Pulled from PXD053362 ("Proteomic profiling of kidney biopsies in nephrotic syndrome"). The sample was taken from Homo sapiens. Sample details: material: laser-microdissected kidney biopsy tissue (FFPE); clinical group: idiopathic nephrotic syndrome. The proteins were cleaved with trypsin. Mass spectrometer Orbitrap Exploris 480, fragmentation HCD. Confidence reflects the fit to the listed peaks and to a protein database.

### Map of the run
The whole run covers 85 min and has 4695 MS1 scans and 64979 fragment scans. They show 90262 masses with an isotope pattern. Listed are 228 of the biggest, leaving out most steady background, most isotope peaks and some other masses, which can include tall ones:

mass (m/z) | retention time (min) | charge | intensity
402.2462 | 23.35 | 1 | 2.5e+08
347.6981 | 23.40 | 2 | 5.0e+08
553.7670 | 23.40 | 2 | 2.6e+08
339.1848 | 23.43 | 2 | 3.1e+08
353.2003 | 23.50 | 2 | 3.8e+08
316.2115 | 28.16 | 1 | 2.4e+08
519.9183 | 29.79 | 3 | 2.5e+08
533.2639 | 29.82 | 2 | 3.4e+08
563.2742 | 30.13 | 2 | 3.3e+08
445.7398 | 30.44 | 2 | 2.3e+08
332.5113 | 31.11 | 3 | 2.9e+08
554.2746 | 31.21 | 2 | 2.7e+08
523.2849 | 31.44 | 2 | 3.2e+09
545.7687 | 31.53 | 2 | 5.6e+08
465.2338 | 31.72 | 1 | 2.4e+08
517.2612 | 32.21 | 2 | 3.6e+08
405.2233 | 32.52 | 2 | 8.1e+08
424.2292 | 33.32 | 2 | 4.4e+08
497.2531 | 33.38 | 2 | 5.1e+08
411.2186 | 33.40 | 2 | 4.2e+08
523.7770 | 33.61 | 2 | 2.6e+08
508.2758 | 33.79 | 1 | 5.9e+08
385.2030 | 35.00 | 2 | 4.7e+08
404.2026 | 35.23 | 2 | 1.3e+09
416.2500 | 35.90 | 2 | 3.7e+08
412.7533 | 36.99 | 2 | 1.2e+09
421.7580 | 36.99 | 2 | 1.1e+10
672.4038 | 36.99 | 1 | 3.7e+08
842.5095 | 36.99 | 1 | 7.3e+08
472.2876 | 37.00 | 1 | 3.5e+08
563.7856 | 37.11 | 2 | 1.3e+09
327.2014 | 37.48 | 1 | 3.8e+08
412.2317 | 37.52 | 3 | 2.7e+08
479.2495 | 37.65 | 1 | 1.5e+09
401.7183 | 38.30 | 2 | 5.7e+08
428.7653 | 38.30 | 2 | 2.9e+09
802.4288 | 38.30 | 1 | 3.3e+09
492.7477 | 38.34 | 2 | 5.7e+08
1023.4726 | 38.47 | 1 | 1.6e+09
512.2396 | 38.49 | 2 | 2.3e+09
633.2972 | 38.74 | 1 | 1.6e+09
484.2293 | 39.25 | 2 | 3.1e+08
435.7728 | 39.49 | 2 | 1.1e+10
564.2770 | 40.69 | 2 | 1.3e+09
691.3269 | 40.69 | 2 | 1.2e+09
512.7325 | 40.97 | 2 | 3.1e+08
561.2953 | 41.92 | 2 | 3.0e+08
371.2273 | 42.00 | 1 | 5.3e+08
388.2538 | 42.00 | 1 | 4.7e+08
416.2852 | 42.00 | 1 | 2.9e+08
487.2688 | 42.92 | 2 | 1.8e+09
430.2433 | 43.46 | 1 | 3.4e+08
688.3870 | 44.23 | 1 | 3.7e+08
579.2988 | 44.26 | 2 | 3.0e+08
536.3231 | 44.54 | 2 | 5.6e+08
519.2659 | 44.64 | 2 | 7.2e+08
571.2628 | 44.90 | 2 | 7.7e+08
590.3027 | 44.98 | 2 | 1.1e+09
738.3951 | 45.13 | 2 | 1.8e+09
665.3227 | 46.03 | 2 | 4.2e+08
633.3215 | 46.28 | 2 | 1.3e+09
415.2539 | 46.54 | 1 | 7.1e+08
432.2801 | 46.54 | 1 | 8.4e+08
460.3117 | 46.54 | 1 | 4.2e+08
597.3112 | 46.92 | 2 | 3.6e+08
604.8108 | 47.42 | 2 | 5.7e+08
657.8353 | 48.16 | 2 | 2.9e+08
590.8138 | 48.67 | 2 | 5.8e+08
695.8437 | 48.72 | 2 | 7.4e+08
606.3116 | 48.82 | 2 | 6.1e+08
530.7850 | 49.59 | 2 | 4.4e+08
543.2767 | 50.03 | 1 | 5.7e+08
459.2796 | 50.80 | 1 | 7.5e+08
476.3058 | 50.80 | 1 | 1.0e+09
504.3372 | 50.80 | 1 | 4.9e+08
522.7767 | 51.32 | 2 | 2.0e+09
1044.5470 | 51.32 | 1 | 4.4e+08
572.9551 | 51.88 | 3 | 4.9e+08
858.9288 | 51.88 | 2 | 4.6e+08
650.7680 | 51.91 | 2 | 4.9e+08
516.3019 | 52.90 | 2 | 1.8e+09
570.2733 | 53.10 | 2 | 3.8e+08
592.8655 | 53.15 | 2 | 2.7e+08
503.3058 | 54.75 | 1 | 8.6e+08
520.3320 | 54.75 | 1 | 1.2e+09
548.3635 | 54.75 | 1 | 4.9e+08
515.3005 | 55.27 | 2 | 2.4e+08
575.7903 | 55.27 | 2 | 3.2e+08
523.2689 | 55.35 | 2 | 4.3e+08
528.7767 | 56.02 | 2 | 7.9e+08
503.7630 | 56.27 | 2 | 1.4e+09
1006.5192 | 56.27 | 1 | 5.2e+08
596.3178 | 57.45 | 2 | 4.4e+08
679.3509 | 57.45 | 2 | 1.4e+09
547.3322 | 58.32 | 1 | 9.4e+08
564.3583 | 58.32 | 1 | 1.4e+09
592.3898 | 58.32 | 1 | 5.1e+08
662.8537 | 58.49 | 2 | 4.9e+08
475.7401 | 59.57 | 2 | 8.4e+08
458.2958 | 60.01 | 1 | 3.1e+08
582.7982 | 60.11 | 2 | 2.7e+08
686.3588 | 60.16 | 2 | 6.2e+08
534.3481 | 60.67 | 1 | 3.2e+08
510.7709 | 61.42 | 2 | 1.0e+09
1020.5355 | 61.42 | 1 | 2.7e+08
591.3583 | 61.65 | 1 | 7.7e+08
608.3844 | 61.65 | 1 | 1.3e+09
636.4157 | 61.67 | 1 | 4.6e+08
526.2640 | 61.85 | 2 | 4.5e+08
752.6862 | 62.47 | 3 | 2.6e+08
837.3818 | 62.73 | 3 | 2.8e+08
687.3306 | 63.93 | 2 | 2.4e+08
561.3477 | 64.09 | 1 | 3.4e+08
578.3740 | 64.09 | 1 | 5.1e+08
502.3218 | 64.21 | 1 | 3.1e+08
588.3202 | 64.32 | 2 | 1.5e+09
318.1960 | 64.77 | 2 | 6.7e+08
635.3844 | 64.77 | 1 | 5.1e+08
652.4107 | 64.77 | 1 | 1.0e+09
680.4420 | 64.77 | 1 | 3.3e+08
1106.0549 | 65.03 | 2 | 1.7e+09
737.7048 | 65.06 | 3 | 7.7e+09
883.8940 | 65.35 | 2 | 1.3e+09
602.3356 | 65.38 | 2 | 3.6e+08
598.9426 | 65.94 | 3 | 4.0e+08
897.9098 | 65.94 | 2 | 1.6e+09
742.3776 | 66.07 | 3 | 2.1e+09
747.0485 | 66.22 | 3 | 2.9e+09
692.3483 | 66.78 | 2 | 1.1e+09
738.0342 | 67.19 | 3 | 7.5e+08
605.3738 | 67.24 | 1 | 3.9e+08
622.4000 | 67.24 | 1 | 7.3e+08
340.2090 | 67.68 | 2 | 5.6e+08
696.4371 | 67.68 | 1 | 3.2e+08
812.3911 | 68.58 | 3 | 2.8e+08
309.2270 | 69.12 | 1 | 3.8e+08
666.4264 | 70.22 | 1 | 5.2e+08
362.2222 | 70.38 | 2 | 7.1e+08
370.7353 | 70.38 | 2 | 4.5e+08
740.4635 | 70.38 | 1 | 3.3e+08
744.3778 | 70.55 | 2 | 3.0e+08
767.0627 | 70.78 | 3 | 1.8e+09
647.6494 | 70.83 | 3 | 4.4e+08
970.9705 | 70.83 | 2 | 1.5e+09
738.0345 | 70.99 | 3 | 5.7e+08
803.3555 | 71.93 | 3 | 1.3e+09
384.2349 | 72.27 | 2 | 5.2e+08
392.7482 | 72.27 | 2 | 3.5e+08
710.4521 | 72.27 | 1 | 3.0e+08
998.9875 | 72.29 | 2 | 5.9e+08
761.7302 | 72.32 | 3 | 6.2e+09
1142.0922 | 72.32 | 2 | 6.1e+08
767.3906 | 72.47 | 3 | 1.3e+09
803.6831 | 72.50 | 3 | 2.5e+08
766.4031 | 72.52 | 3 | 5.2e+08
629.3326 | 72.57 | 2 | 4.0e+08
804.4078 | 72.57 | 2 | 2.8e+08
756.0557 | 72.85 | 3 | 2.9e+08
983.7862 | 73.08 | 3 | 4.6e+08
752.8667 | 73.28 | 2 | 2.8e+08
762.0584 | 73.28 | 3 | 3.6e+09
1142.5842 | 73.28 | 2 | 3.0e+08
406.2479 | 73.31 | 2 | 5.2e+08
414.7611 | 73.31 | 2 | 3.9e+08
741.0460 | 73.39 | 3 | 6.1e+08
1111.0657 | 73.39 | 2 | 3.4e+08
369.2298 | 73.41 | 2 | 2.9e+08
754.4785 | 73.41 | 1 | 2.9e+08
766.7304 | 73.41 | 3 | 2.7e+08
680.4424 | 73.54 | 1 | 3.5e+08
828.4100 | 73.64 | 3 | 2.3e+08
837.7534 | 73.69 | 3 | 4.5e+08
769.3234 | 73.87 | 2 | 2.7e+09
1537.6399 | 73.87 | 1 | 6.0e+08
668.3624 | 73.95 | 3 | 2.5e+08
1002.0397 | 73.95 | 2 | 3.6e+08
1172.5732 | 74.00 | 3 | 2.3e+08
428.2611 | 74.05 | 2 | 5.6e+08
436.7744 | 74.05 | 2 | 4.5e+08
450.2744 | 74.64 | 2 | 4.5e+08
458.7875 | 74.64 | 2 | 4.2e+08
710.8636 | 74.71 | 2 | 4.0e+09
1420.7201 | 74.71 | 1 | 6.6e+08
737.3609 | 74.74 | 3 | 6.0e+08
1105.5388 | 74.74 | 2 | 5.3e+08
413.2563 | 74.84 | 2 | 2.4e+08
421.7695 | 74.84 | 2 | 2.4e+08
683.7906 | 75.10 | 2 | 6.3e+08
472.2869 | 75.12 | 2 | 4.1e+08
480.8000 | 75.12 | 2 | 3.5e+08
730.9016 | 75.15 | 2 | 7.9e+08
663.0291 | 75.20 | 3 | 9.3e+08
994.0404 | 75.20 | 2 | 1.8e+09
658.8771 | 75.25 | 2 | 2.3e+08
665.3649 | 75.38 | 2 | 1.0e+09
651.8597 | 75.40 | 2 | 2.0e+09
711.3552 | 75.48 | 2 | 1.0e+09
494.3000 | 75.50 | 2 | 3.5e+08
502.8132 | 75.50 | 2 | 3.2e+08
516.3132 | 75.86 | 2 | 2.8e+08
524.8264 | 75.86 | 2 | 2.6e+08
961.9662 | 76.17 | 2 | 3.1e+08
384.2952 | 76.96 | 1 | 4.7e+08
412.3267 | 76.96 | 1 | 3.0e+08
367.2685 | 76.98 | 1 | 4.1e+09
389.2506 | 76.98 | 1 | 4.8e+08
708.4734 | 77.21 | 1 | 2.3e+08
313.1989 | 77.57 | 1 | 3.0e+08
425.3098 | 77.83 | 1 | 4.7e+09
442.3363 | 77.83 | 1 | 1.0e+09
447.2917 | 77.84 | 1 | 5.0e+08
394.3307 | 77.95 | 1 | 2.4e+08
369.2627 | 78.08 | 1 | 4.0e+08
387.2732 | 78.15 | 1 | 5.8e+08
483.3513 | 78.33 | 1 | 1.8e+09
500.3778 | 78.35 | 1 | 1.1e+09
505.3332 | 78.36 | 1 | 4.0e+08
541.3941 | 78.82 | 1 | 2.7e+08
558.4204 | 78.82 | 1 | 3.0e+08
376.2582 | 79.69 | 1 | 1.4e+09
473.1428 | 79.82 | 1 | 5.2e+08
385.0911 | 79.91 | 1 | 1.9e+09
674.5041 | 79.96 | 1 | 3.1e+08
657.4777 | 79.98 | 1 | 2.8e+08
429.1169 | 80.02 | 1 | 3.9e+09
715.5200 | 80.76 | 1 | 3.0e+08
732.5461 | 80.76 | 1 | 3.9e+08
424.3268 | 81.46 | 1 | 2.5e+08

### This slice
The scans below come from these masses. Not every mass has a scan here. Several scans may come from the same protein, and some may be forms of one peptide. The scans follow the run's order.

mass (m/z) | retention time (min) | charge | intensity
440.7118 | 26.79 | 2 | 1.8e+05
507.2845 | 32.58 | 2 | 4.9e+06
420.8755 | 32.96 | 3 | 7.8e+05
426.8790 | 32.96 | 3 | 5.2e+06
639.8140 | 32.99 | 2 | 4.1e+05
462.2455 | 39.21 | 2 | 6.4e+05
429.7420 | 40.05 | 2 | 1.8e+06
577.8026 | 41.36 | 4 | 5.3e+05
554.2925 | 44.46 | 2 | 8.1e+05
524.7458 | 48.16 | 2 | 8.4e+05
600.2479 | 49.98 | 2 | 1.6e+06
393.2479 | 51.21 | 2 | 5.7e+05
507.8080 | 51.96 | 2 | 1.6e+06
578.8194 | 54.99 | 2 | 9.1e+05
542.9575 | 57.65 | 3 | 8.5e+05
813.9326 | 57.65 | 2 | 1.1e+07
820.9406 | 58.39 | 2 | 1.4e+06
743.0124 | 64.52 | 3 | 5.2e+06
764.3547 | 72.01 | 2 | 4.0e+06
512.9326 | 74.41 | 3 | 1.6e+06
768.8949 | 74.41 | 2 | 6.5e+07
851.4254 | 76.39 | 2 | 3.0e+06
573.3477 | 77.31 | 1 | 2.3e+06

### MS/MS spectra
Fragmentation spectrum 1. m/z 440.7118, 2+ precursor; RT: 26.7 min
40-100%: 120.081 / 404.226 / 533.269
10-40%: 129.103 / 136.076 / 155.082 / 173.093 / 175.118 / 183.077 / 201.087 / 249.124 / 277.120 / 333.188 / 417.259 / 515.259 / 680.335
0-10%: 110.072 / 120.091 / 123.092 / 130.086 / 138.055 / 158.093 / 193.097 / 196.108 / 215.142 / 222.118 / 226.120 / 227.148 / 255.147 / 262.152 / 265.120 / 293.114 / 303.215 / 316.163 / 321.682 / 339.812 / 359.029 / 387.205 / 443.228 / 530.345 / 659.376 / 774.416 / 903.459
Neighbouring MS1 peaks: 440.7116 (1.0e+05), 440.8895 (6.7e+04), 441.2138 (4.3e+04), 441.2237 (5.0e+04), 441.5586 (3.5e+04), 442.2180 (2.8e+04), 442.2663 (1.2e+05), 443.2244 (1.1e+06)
Candidate: EAFEAASR
Reliability: confident
From: Beta-ureidopropionase (UPB1, Q9UBR1)
Interpreted peaks: y1 = 175.118, y2 = 262.152, y3 = 333.188, y4 = 404.226, y5 = 533.269, y6 = 680.335, b2 = 201.087, y1-NH3 = 158.093, y3-NH3 = 316.163, y5-H2O = 515.259, b2-H2O = 183.077, a2 = 173.093, internal-FE-CO = 249.124, internal-FE = 277.120, imm. F = 120.081

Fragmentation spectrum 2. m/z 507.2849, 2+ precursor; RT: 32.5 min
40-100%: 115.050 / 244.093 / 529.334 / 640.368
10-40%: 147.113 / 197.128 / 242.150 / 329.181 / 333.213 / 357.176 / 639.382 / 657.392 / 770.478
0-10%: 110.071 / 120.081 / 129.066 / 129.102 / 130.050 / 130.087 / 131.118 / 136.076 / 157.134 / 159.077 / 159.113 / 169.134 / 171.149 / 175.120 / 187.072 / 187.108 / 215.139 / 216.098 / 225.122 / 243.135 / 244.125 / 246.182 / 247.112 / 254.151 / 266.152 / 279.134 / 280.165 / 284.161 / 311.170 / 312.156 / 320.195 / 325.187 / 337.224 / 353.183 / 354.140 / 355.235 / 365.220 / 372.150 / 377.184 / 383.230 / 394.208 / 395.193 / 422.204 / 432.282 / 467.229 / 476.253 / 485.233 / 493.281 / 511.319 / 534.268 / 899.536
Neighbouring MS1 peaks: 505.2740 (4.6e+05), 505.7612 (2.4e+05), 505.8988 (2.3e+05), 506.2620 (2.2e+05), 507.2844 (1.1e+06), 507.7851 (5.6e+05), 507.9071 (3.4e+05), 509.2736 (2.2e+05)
Candidate: GGEIQPVSVK
Reliability: confident
From: 10 kDa heat shock protein, mitochondrial (HSPE1, P61604)
Interpreted peaks: y1 = 147.113, y2 = 246.182, y3 = 333.213, y4 = 432.282, y5 = 529.334, y6 = 657.392, y7 = 770.478, b2 = 115.050, b3 = 244.093, b4 = 357.176, b5 = 485.233, y1-H2O = 129.102, y1-NH3 = 130.087, y5-H2O = 511.319, y6-H2O = 639.382, y6-NH3 = 640.368, y6-H2O++ = 320.195, b5-H2O = 467.229, a3 = 216.098, a4 = 329.181, internal-GE-CO = 159.077, internal-VS-CO = 159.113, internal-PV-CO = 169.134, internal-GE = 187.072, internal-VS = 187.108, internal-PV = 197.128, internal-EI-CO = 215.139, internal-EI-H2O = 225.122, internal-IQ = 242.150, internal-EI = 243.135, internal-PVS-H2O = 266.152, internal-PVS = 284.161, internal-QPV = 325.187, internal-PVSV = 383.230

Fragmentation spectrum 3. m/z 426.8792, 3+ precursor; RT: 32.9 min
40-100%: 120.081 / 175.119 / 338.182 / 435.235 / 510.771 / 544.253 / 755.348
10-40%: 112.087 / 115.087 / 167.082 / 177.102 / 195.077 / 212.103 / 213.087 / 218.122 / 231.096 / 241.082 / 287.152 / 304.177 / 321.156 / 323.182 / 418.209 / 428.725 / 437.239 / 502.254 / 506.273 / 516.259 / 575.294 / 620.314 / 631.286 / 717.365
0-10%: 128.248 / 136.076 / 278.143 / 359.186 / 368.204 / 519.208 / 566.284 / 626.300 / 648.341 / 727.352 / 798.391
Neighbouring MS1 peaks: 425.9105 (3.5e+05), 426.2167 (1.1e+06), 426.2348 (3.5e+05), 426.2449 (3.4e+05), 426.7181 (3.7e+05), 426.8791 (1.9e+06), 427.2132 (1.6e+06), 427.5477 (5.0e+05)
Candidate: EEFRPNAPYR
Reliability: confident
From: 4-aminobutyrate aminotransferase, mitochondrial (ABAT, P80404)
Interpreted peaks: y1 = 175.119, y2 = 338.182, y3 = 435.235, y3++ = 218.122, y4 = 506.273, y5 = 620.314, y6 = 717.365, y6++ = 359.186, y7++ = 437.239, y8++ = 510.771, y9++ = 575.294, y2-NH3 = 321.156, y3-NH3 = 418.209, y7-NH3++ = 428.725, y8-NH3++ = 502.254, y9-H2O++ = 566.284, b2-H2O = 241.082, b4-H2O = 544.253, b6-H2O = 755.348, a2 = 231.096, internal-PN = 212.103, internal-FR = 304.177, internal-RPN = 368.204, imm. R-NH3 = 112.087, imm. F = 120.081, imm. Y = 136.076

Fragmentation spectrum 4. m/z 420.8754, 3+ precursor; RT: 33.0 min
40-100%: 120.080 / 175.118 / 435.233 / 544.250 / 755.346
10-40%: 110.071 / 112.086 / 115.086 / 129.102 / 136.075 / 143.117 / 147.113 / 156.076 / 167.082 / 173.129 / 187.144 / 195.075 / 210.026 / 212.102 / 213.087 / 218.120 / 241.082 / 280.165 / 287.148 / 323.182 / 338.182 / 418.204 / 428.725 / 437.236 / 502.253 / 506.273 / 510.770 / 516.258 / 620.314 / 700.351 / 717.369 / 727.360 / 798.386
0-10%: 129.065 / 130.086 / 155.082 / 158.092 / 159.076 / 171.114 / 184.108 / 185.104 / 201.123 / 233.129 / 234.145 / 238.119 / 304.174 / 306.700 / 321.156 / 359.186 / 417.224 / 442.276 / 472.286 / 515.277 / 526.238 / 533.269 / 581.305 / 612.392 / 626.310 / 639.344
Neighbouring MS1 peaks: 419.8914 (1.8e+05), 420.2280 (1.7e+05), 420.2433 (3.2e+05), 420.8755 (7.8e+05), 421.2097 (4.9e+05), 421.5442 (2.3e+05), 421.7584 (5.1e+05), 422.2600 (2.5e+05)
Candidate: EE(-h2o)FRPNAPYR
Reliability: tentative
Other possibilities: E(-h2o)EFRPNAPYR (tentative)
The fragments leave the site open.
From: 4-aminobutyrate aminotransferase, mitochondrial (ABAT, P80404)
Interpreted peaks (best match): y1 = 175.118, y2 = 338.182, y3 = 435.233, y3++ = 218.120, y4 = 506.273, y5 = 620.314, y6 = 717.369, y6++ = 359.186, y7++ = 437.236, y8++ = 510.770, b2 = 241.082, b4 = 544.250, b5++ = 321.156, b6 = 755.346, y1-NH3 = 158.092, y3-H2O = 417.224, y3-NH3 = 418.204, y7-NH3++ = 428.725, y8-NH3++ = 502.253, b4-H2O = 526.238, a2 = 213.087, a4 = 516.258, internal-PN-CO = 184.108, internal-PN = 212.102, internal-FR = 304.174, imm. R-NH3 = 112.086, imm. F = 120.080, imm. Y = 136.075

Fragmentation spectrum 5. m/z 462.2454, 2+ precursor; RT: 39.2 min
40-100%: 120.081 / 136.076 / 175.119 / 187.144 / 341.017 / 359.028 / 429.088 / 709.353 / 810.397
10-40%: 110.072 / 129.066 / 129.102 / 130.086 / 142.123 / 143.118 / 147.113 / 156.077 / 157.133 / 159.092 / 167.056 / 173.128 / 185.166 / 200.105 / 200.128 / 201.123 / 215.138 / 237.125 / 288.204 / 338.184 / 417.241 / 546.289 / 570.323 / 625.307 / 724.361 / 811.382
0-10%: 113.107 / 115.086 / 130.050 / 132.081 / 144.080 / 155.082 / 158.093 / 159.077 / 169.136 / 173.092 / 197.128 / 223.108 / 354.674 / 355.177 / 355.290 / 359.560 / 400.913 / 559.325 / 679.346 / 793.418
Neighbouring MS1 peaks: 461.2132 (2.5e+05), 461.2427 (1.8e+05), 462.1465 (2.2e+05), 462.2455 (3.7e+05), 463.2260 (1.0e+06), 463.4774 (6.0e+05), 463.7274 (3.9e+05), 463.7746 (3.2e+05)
Candidate: ITYEELR
Reliability: fairly confident
From: OCIA domain-containing protein 1 (OCIAD1, Q9NX40) (or a close relative)
Interpreted peaks: y1 = 175.119, y2 = 288.204, y3 = 417.241, y4 = 546.289, y5 = 709.353, y5++ = 355.177, y6 = 810.397, b2 = 215.138, y1-NH3 = 158.093, b2-H2O = 197.128, a2 = 187.144, imm. Y = 136.076

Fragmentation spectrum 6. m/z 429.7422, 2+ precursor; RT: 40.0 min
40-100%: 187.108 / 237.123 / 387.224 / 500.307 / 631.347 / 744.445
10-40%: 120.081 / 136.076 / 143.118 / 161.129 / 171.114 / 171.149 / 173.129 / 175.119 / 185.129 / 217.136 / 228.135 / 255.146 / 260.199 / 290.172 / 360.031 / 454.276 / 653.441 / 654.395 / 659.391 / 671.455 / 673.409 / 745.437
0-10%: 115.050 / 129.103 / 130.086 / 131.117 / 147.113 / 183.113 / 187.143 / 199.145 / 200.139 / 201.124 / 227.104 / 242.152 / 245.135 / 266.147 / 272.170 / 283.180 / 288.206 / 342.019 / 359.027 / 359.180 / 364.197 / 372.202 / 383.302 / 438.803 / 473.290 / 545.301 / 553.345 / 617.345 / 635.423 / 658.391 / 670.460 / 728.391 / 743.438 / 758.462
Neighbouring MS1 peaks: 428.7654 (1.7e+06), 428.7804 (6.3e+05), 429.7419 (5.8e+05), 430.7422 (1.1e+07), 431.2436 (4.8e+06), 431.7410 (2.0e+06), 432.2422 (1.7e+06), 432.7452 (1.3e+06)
Candidate: GGIMLPE(me)K
Reliability: leaning
Other possibilities: GGIMLPEK(me) (doubtful)
The fragments leave the site open.
From: 10 kDa heat shock protein, mitochondrial (HSPE1, P61604)
Interpreted peaks (best match): y1 = 147.113, y2 = 290.172, y3 = 387.224, y4 = 500.307, y5 = 631.347, b2 = 115.050, b3 = 228.135, b4 = 359.180, y1-H2O = 129.103, y1-NH3 = 130.086, a3 = 200.139

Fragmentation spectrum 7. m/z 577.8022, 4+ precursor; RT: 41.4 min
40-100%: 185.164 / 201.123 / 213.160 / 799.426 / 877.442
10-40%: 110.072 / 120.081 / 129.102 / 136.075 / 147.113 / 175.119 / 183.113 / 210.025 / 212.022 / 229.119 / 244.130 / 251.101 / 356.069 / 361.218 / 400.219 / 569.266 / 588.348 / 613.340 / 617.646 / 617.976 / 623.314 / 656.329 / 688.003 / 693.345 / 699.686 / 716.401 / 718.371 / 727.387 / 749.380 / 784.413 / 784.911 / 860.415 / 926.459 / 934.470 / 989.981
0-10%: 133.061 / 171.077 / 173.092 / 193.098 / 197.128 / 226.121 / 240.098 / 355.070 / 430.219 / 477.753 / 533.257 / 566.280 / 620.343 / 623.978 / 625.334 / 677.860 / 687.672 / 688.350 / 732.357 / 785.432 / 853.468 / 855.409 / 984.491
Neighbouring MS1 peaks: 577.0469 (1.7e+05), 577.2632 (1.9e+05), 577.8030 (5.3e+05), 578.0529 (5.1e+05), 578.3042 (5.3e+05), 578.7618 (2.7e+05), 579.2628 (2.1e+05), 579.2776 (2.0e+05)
Candidate: LVEVNGENVEK(me)ETHQQVVSR
Reliability: tentative
Other possibilities: LVEVNGENVEKE(me)THQQVVSR (tentative); LVEVNGENVE(me)KETHQQVVSR (doubtful)
The fragments leave the site open.
From: Na(+)/H(+) exchange regulatory cofactor NHE-RF1 (NHERF1, O14745)
Interpreted peaks (best match): y1 = 175.119, y3 = 361.218, y5 = 588.348, y6 = 716.401, y7 = 853.468, y8++ = 477.753, y10++ = 613.340, y11++ = 677.860, y12++ = 727.387, y13++ = 784.413, y15++ = 877.442, y16++ = 934.470, y16+++ = 623.314, y17+++ = 656.329, b2 = 213.160, b8 = 855.409, a2 = 185.164, imm. H = 110.072, y13++ isotope = 784.911

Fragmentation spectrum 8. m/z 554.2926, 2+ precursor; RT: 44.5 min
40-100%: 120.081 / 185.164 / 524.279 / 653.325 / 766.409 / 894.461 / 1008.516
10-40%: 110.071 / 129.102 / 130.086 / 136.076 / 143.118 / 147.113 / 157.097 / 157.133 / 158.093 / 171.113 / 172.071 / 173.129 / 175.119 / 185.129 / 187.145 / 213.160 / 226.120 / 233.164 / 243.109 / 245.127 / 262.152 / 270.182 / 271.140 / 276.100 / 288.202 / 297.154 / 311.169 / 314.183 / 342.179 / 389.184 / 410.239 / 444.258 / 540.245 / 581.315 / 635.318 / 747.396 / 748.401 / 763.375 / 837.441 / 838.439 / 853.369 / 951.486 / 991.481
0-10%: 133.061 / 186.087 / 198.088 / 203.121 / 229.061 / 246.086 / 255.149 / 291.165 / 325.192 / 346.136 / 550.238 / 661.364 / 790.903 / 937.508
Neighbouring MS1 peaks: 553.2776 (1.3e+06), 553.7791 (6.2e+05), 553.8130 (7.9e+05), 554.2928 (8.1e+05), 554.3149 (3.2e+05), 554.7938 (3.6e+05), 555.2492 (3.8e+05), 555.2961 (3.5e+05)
Candidate: VGNALEYVSR
Reliability: confident
From: Collagen alpha-3(VI) chain (COL6A3, P12111)
Interpreted peaks: y1 = 175.119, y2 = 262.152, y4 = 524.279, y5 = 653.325, y6 = 766.409, y7 = 837.441, y8 = 951.486, y9 = 1008.516, b2 = 157.097, b3 = 271.140, b4 = 342.179, y1-NH3 = 158.093, y2-NH3 = 245.127, y5-H2O = 635.318, y6-H2O = 748.401, y9-NH3 = 991.481, a2 = 129.102, a4 = 314.183, internal-AL-CO = 157.133, internal-GN = 172.071, internal-AL = 185.129, internal-NA = 186.087, internal-GNA = 243.109, imm. Y = 136.076, y7 isotope = 838.439

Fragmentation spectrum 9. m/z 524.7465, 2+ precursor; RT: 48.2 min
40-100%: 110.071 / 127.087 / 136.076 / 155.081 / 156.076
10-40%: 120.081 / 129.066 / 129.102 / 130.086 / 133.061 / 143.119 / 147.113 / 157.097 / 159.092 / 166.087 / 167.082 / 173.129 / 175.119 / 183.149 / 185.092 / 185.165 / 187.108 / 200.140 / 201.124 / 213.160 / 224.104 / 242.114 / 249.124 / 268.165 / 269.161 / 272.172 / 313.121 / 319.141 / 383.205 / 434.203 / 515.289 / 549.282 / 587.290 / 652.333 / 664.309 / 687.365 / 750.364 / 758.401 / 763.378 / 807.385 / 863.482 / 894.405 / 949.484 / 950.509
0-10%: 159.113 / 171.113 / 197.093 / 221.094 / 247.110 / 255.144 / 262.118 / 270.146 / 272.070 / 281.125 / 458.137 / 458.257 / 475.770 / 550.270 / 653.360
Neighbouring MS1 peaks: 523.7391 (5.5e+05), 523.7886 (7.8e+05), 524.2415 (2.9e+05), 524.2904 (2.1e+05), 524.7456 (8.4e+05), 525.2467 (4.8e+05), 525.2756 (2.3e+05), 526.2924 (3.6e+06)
Candidate: GPSGYGFNLH
Reliability: confident
From: Na(+)/H(+) exchange regulatory cofactor NHE-RF1 (NHERF1, O14745)
Interpreted peaks: y1 = 156.076, y2 = 269.161, y3 = 383.205, y5 = 587.290, y6 = 750.364, y7 = 807.385, y8 = 894.405, b2 = 155.081, b3 = 242.114, b3-H2O = 224.104, b4-H2O = 281.125, a2 = 127.087, internal-PS-CO = 157.097, internal-PS-H2O = 167.082, internal-PS = 185.092, internal-GY = 221.094, internal-FN = 262.118, internal-GFN = 319.141, imm. H = 110.071, imm. F = 120.081, imm. Y = 136.076

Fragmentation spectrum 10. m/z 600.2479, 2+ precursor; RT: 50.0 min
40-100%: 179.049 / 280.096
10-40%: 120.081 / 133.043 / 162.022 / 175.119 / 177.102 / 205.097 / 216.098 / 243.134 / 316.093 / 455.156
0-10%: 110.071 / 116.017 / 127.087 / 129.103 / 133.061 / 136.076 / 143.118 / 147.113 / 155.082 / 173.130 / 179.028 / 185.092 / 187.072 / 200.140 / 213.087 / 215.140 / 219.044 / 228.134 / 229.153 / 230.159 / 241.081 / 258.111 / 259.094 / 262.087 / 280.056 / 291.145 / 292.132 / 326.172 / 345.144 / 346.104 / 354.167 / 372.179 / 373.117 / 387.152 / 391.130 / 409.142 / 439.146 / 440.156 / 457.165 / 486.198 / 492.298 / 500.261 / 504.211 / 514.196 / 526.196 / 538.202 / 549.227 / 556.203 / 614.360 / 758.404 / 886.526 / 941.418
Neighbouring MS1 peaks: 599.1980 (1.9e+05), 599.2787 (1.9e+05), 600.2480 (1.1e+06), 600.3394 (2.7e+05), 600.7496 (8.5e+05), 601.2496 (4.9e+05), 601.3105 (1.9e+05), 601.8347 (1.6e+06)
Candidate: GFSQEELETC(cam)
Reliability: confident
From: 4-aminobutyrate aminotransferase, mitochondrial (ABAT, P80404)
Interpreted peaks: y1 = 179.049, y2 = 280.096, y3 = 409.142, b2 = 205.097, b3 = 292.132, b5 = 549.227, y2-H2O = 262.087, y3-H2O = 391.130, y4-H2O = 504.211, a2 = 177.102, internal-EL-CO = 215.140, internal-SQ = 216.098, internal-EE-H2O = 241.081, internal-EL = 243.134, internal-QE = 258.111, internal-EE = 259.094, internal-SQE = 345.144, internal-EEL-H2O = 354.167, internal-EEL = 372.179, internal-QEE = 387.152, imm. F = 120.081, imm. C(cam) = 133.043

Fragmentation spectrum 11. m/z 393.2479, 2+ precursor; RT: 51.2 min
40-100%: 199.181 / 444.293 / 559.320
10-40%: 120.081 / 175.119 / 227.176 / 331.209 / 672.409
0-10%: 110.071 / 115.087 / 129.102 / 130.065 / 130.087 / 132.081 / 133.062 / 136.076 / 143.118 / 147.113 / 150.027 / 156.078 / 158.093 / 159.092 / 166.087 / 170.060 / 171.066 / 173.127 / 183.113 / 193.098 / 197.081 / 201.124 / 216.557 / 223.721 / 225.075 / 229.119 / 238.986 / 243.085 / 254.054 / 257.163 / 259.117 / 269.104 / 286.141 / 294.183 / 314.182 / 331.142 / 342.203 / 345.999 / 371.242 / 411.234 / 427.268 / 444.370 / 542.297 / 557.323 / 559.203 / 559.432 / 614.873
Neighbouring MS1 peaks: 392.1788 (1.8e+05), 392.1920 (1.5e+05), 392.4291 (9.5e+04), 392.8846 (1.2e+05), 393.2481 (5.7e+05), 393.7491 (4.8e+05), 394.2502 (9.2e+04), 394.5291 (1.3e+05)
Candidate: LLDLGVR
Reliability: confident
From: Dual specificity protein phosphatase 23 (DUSP23, Q9BVJ7)
Interpreted peaks: y1 = 175.119, y3 = 331.209, y4 = 444.293, y5 = 559.320, y6 = 672.409, b2 = 227.176, b3 = 342.203, y1-NH3 = 158.093, y2-NH3 = 257.163, y3-NH3 = 314.182, y4-NH3 = 427.268, y5-NH3 = 542.297, a2 = 199.181, internal-LD-CO = 201.124, internal-LD = 229.119, internal-DLG = 286.141

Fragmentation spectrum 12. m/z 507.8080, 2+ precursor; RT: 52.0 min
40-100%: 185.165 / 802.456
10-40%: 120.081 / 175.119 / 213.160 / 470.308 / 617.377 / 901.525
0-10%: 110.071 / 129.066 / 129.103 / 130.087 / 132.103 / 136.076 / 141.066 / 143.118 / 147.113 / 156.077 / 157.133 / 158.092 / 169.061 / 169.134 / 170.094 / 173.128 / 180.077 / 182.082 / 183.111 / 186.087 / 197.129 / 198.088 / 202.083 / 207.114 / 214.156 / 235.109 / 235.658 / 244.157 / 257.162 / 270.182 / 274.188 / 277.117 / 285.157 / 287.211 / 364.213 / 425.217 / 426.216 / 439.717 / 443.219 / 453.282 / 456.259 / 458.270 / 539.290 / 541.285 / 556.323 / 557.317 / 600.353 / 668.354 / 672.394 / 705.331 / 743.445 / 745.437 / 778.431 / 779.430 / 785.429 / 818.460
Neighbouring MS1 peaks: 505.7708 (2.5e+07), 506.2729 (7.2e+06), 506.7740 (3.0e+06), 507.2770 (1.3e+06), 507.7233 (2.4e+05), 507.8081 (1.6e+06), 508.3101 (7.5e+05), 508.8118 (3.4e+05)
Candidate: LVGQFPVVR
Reliability: confident
From: Collagen alpha-3(VI) chain (COL6A3, P12111)
Interpreted peaks: y1 = 175.119, y2 = 274.188, y4 = 470.308, y4++ = 235.658, y5 = 617.377, y6 = 745.437, y7 = 802.456, y8 = 901.525, b2 = 213.160, b3 = 270.182, y1-NH3 = 158.092, y2-NH3 = 257.162, y4-NH3 = 453.282, y5-NH3 = 600.353, y7-NH3 = 785.429, a2 = 185.165, internal-PV-CO = 169.134, internal-GQ = 186.087, internal-PV = 197.129, internal-VGQ = 285.157, imm. F = 120.081

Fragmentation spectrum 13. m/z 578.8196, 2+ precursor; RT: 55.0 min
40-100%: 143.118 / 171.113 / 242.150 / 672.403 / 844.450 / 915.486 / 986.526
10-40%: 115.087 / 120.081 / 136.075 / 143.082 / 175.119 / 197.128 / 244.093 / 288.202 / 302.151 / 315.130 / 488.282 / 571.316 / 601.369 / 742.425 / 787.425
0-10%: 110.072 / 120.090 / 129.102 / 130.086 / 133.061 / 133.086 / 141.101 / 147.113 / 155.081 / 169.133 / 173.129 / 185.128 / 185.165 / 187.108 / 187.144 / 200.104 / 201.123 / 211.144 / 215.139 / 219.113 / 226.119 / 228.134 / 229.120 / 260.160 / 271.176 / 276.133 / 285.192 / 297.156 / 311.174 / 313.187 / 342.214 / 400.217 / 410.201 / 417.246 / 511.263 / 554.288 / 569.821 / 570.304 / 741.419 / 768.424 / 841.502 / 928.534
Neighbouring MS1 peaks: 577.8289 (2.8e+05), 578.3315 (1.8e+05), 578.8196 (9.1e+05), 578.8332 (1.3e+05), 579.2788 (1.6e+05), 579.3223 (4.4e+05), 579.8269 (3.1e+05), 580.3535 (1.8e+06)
Candidate: GLAAGDAIAEIR
Reliability: confident
From: Dual specificity protein phosphatase 23 (DUSP23, Q9BVJ7)
Interpreted peaks: y1 = 175.119, y2 = 288.202, y3 = 417.246, y4 = 488.282, y5 = 601.369, y6 = 672.403, y7 = 787.425, y8 = 844.450, y9 = 915.486, y10 = 986.526, b2 = 171.113, b3 = 242.150, b4 = 313.187, y2-NH3 = 271.176, y3-NH3 = 400.217, a2 = 143.118, a4 = 285.192, prec-NH3++ = 570.304, internal-AA-CO = 115.087, internal-AA = 143.082, internal-LA = 185.128, internal-AAG = 200.104, internal-AGD = 244.093, internal-AAGD = 315.130

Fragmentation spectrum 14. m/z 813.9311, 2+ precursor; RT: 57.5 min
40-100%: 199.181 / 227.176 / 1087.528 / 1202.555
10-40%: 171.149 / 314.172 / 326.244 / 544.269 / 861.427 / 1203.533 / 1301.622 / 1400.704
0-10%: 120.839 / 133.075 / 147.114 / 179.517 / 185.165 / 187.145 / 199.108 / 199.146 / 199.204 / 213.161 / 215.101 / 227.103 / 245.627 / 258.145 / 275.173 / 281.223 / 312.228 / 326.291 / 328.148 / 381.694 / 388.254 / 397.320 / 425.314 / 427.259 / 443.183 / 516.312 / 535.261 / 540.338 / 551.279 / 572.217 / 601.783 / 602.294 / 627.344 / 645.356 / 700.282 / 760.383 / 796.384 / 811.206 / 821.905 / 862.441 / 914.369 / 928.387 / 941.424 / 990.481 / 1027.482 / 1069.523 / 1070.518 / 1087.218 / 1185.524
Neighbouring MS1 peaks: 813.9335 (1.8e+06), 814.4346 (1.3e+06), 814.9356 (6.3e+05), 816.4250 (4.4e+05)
Candidate: LLVVDPETDEQLQK
Reliability: confident
From: Na(+)/H(+) exchange regulatory cofactor NHE-RF1 (NHERF1, O14745)
Interpreted peaks: y1 = 147.114, y2 = 275.173, y3 = 388.254, y4 = 516.312, y5 = 645.356, y6 = 760.383, y7 = 861.427, y8 = 990.481, y9 = 1087.528, y9++ = 544.269, y10 = 1202.555, y10++ = 601.783, y11 = 1301.622, y12 = 1400.704, b2 = 227.176, b3 = 326.244, b4 = 425.314, b5 = 540.338, y2-NH3 = 258.145, y5-H2O = 627.344, y9-H2O = 1069.523, y9-NH3 = 1070.518, y9-H2O++ = 535.261, y10-NH3 = 1185.524, a2 = 199.181, a4 = 397.320, internal-VV-CO = 171.149, internal-LV-CO = 185.165, internal-PE-CO = 199.108, internal-VV = 199.146, internal-LV = 213.161, internal-VD = 215.101, internal-PE = 227.103, internal-LVV = 312.228, internal-VVD = 314.172, internal-PET = 328.148, internal-LVVD = 427.259, internal-PETDE = 572.217, internal-PETDEQ = 700.282

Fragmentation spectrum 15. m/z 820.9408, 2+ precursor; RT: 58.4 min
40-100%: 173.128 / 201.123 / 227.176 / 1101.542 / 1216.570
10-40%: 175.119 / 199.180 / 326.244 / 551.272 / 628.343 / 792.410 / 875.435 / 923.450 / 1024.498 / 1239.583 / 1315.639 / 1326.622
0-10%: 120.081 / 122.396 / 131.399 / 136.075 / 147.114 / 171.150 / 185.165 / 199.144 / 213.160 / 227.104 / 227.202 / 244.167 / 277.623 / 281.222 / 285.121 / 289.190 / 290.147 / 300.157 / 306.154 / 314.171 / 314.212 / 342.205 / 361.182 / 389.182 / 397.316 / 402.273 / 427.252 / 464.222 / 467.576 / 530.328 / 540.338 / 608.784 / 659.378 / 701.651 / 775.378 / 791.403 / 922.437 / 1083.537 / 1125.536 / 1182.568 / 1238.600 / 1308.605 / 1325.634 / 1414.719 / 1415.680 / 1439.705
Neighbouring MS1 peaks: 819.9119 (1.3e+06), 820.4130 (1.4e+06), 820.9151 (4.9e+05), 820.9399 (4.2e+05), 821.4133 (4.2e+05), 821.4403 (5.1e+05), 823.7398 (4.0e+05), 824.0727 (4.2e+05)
Candidate: no confident match

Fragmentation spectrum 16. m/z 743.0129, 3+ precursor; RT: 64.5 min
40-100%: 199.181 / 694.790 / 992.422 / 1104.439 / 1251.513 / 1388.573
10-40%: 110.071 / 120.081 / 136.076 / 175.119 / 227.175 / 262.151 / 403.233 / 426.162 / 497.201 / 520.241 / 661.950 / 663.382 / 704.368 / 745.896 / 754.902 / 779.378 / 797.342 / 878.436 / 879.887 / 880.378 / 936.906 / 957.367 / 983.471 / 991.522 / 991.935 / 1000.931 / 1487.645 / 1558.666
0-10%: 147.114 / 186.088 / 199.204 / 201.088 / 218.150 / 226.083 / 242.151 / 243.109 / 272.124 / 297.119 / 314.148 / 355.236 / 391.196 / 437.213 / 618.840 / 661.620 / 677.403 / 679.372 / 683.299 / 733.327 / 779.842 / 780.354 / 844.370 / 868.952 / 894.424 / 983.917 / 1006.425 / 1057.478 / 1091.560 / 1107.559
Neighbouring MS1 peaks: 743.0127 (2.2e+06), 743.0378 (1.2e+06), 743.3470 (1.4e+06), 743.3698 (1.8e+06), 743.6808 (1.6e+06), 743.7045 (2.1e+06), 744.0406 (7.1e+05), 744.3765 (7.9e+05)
Candidate: IIQNAEAVHFFC(cam)NYEESR
Reliability: confident
From: 4-aminobutyrate aminotransferase, mitochondrial (ABAT, P80404)
Interpreted peaks: y1 = 175.119, y2 = 262.151, y3 = 391.196, y4 = 520.241, y5 = 683.299, y6 = 797.342, y7 = 957.367, y8 = 1104.439, y9 = 1251.513, y10 = 1388.573, y10++ = 694.790, y11 = 1487.645, y12 = 1558.666, y12++ = 779.842, y13++ = 844.370, y14++ = 879.887, y15++ = 936.906, y16++ = 1000.931, y17++ = 1057.478, b2 = 227.175, b3 = 355.236, y16-H2O++ = 991.935, y16-NH3++ = 992.422, a2 = 199.181, internal-NA = 186.088, internal-AE = 201.088, internal-IQ = 242.151, internal-QN = 243.109, internal-AEA = 272.124, internal-QNA = 314.148, internal-EAVH = 437.213, imm. H = 110.071, imm. F = 120.081, imm. Y = 136.076

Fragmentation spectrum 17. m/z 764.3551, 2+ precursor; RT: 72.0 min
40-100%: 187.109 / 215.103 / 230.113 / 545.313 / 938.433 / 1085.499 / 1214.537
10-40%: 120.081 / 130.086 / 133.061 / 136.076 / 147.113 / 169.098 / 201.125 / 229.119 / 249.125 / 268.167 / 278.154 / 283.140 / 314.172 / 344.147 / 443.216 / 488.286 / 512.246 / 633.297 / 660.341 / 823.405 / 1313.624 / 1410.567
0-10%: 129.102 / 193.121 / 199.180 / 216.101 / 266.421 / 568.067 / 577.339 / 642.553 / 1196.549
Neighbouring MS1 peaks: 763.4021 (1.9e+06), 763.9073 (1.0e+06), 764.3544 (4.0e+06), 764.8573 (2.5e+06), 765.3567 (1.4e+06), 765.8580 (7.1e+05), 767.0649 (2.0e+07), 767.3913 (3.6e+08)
Candidate: VDVEFDYDGPLMK
Reliability: confident
From: 4-aminobutyrate aminotransferase, mitochondrial (ABAT, P80404)
Interpreted peaks: y1 = 147.113, y2 = 278.154, y4 = 488.286, y5 = 545.313, y6 = 660.341, y7 = 823.405, y8 = 938.433, y9 = 1085.499, y10 = 1214.537, y11 = 1313.624, b2 = 215.103, b3 = 314.172, b4 = 443.216, y1-H2O = 129.102, y1-NH3 = 130.086, a2 = 187.109, internal-VE-CO = 201.125, internal-VE = 229.119, internal-GPL = 268.167, internal-DVE = 344.147, imm. F = 120.081, imm. Y = 136.076

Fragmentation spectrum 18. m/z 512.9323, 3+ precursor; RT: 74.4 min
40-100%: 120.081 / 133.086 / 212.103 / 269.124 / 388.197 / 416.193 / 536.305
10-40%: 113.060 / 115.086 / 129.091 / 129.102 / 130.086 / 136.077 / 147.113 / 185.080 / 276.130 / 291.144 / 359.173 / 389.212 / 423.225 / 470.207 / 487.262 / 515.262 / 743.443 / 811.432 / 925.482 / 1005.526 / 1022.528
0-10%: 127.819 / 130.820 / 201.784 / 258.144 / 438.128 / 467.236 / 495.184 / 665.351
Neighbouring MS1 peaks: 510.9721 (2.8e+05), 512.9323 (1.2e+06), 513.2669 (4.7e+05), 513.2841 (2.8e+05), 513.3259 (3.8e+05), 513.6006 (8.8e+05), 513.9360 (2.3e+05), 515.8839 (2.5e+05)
Candidate: PGGGFVPNFQLFEK
Reliability: confident
From: Glutathione peroxidase 3 (GPX3, P22352)
Interpreted peaks: y1 = 147.113, y3 = 423.225, y4 = 536.305, y6 = 811.432, y7 = 925.482, y8 = 1022.528, b3 = 212.103, b4 = 269.124, b5 = 416.193, b6 = 515.262, y1-H2O = 129.102, y1-NH3 = 130.086, y2-H2O = 258.144, a5 = 388.197, internal-PNF = 359.173, imm. F = 120.081

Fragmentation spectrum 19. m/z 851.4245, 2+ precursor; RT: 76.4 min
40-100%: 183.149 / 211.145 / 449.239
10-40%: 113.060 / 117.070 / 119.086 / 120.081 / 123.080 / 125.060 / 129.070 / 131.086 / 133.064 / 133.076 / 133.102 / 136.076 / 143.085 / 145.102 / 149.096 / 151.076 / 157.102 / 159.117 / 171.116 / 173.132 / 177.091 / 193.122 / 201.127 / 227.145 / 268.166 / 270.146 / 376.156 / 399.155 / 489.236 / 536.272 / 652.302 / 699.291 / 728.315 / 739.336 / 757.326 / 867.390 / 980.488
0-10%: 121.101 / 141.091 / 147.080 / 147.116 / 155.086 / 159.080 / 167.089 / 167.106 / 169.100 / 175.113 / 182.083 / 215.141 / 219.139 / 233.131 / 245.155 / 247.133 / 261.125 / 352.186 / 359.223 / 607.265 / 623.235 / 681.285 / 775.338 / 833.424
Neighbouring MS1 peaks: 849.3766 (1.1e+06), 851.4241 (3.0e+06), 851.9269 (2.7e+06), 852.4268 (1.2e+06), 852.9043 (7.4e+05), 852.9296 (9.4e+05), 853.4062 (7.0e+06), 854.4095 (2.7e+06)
Candidate: M(ox)LDLYSQISSVPIGY
Reliability: confident
From: 4-aminobutyrate aminotransferase, mitochondrial (ABAT, P80404)
Interpreted peaks: y1 = 182.083, y3 = 352.186, y4 = 449.239, b2 = 261.125, b3 = 376.156, b4 = 489.236, b5 = 652.302, b6 = 739.336, b7 = 867.390, b8 = 980.488, a2 = 233.131, internal-PIG = 268.166, imm. Y = 136.076

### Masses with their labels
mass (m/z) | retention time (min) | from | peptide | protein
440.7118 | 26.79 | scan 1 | EAFEAASR | UPB1
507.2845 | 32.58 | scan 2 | GGEIQPVSVK | HSPE1
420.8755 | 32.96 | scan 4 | EE(-h2o)FRPNAPYR (site uncertain) | ABAT
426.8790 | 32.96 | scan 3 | EEFRPNAPYR | ABAT
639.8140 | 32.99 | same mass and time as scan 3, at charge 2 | EEFRPNAPYR | ABAT
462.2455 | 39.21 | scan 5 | ITYEELR | OCIAD1 (or a close relative)
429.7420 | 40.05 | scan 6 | GGIMLPE(me)K (site uncertain) | HSPE1
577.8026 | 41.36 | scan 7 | LVEVNGENVEK(me)ETHQQVVSR (site uncertain) | NHERF1
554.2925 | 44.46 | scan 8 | VGNALEYVSR | COL6A3
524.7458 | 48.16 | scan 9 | GPSGYGFNLH | NHERF1
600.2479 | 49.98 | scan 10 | GFSQEELETC(cam) | ABAT
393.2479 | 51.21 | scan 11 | LLDLGVR | DUSP23
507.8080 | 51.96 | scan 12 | LVGQFPVVR | COL6A3
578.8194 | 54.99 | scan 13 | GLAAGDAIAEIR | DUSP23
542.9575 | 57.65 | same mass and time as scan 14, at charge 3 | LLVVDPETDEQLQK | NHERF1
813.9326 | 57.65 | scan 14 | LLVVDPETDEQLQK | NHERF1
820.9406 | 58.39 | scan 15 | unknown | -
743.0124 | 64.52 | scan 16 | IIQNAEAVHFFC(cam)NYEESR | ABAT
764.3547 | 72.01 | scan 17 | VDVEFDYDGPLMK | ABAT
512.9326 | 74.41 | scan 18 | PGGGFVPNFQLFEK | GPX3
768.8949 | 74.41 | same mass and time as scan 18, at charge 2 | PGGGFVPNFQLFEK | GPX3
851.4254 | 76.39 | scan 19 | M(ox)LDLYSQISSVPIGY | ABAT
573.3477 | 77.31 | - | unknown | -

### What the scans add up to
- Scans 2 and 6: 2 peptides of 10 kDa heat shock protein, mitochondrial (HSPE1, P61604). These scans cover residues 29-36 and 57-66 of its 102 residues.
- Scans 3, 4, 10, 16, 17 and 19: 5 peptides of 4-aminobutyrate aminotransferase, mitochondrial (ABAT, P80404). These scans cover residues 35-47, 64-81, 93-107, 188-197 and 368-377 of its 500 residues.
- Scans 7, 9 and 14: 3 peptides of Na(+)/H(+) exchange regulatory cofactor NHE-RF1 (NHERF1, O14745). These scans cover residues 59-78, 88-101 and 160-169 of its 358 residues.
- Scans 8 and 12: 2 peptides of Collagen alpha-3(VI) chain (COL6A3, P12111). These scans cover residues 848-856 and 1312-1321 of its 3177 residues.
- Scans 11 and 13: 2 peptides of Dual specificity protein phosphatase 23 (DUSP23, Q9BVJ7). These scans cover residues 31-37 and 115-126 of its 150 residues.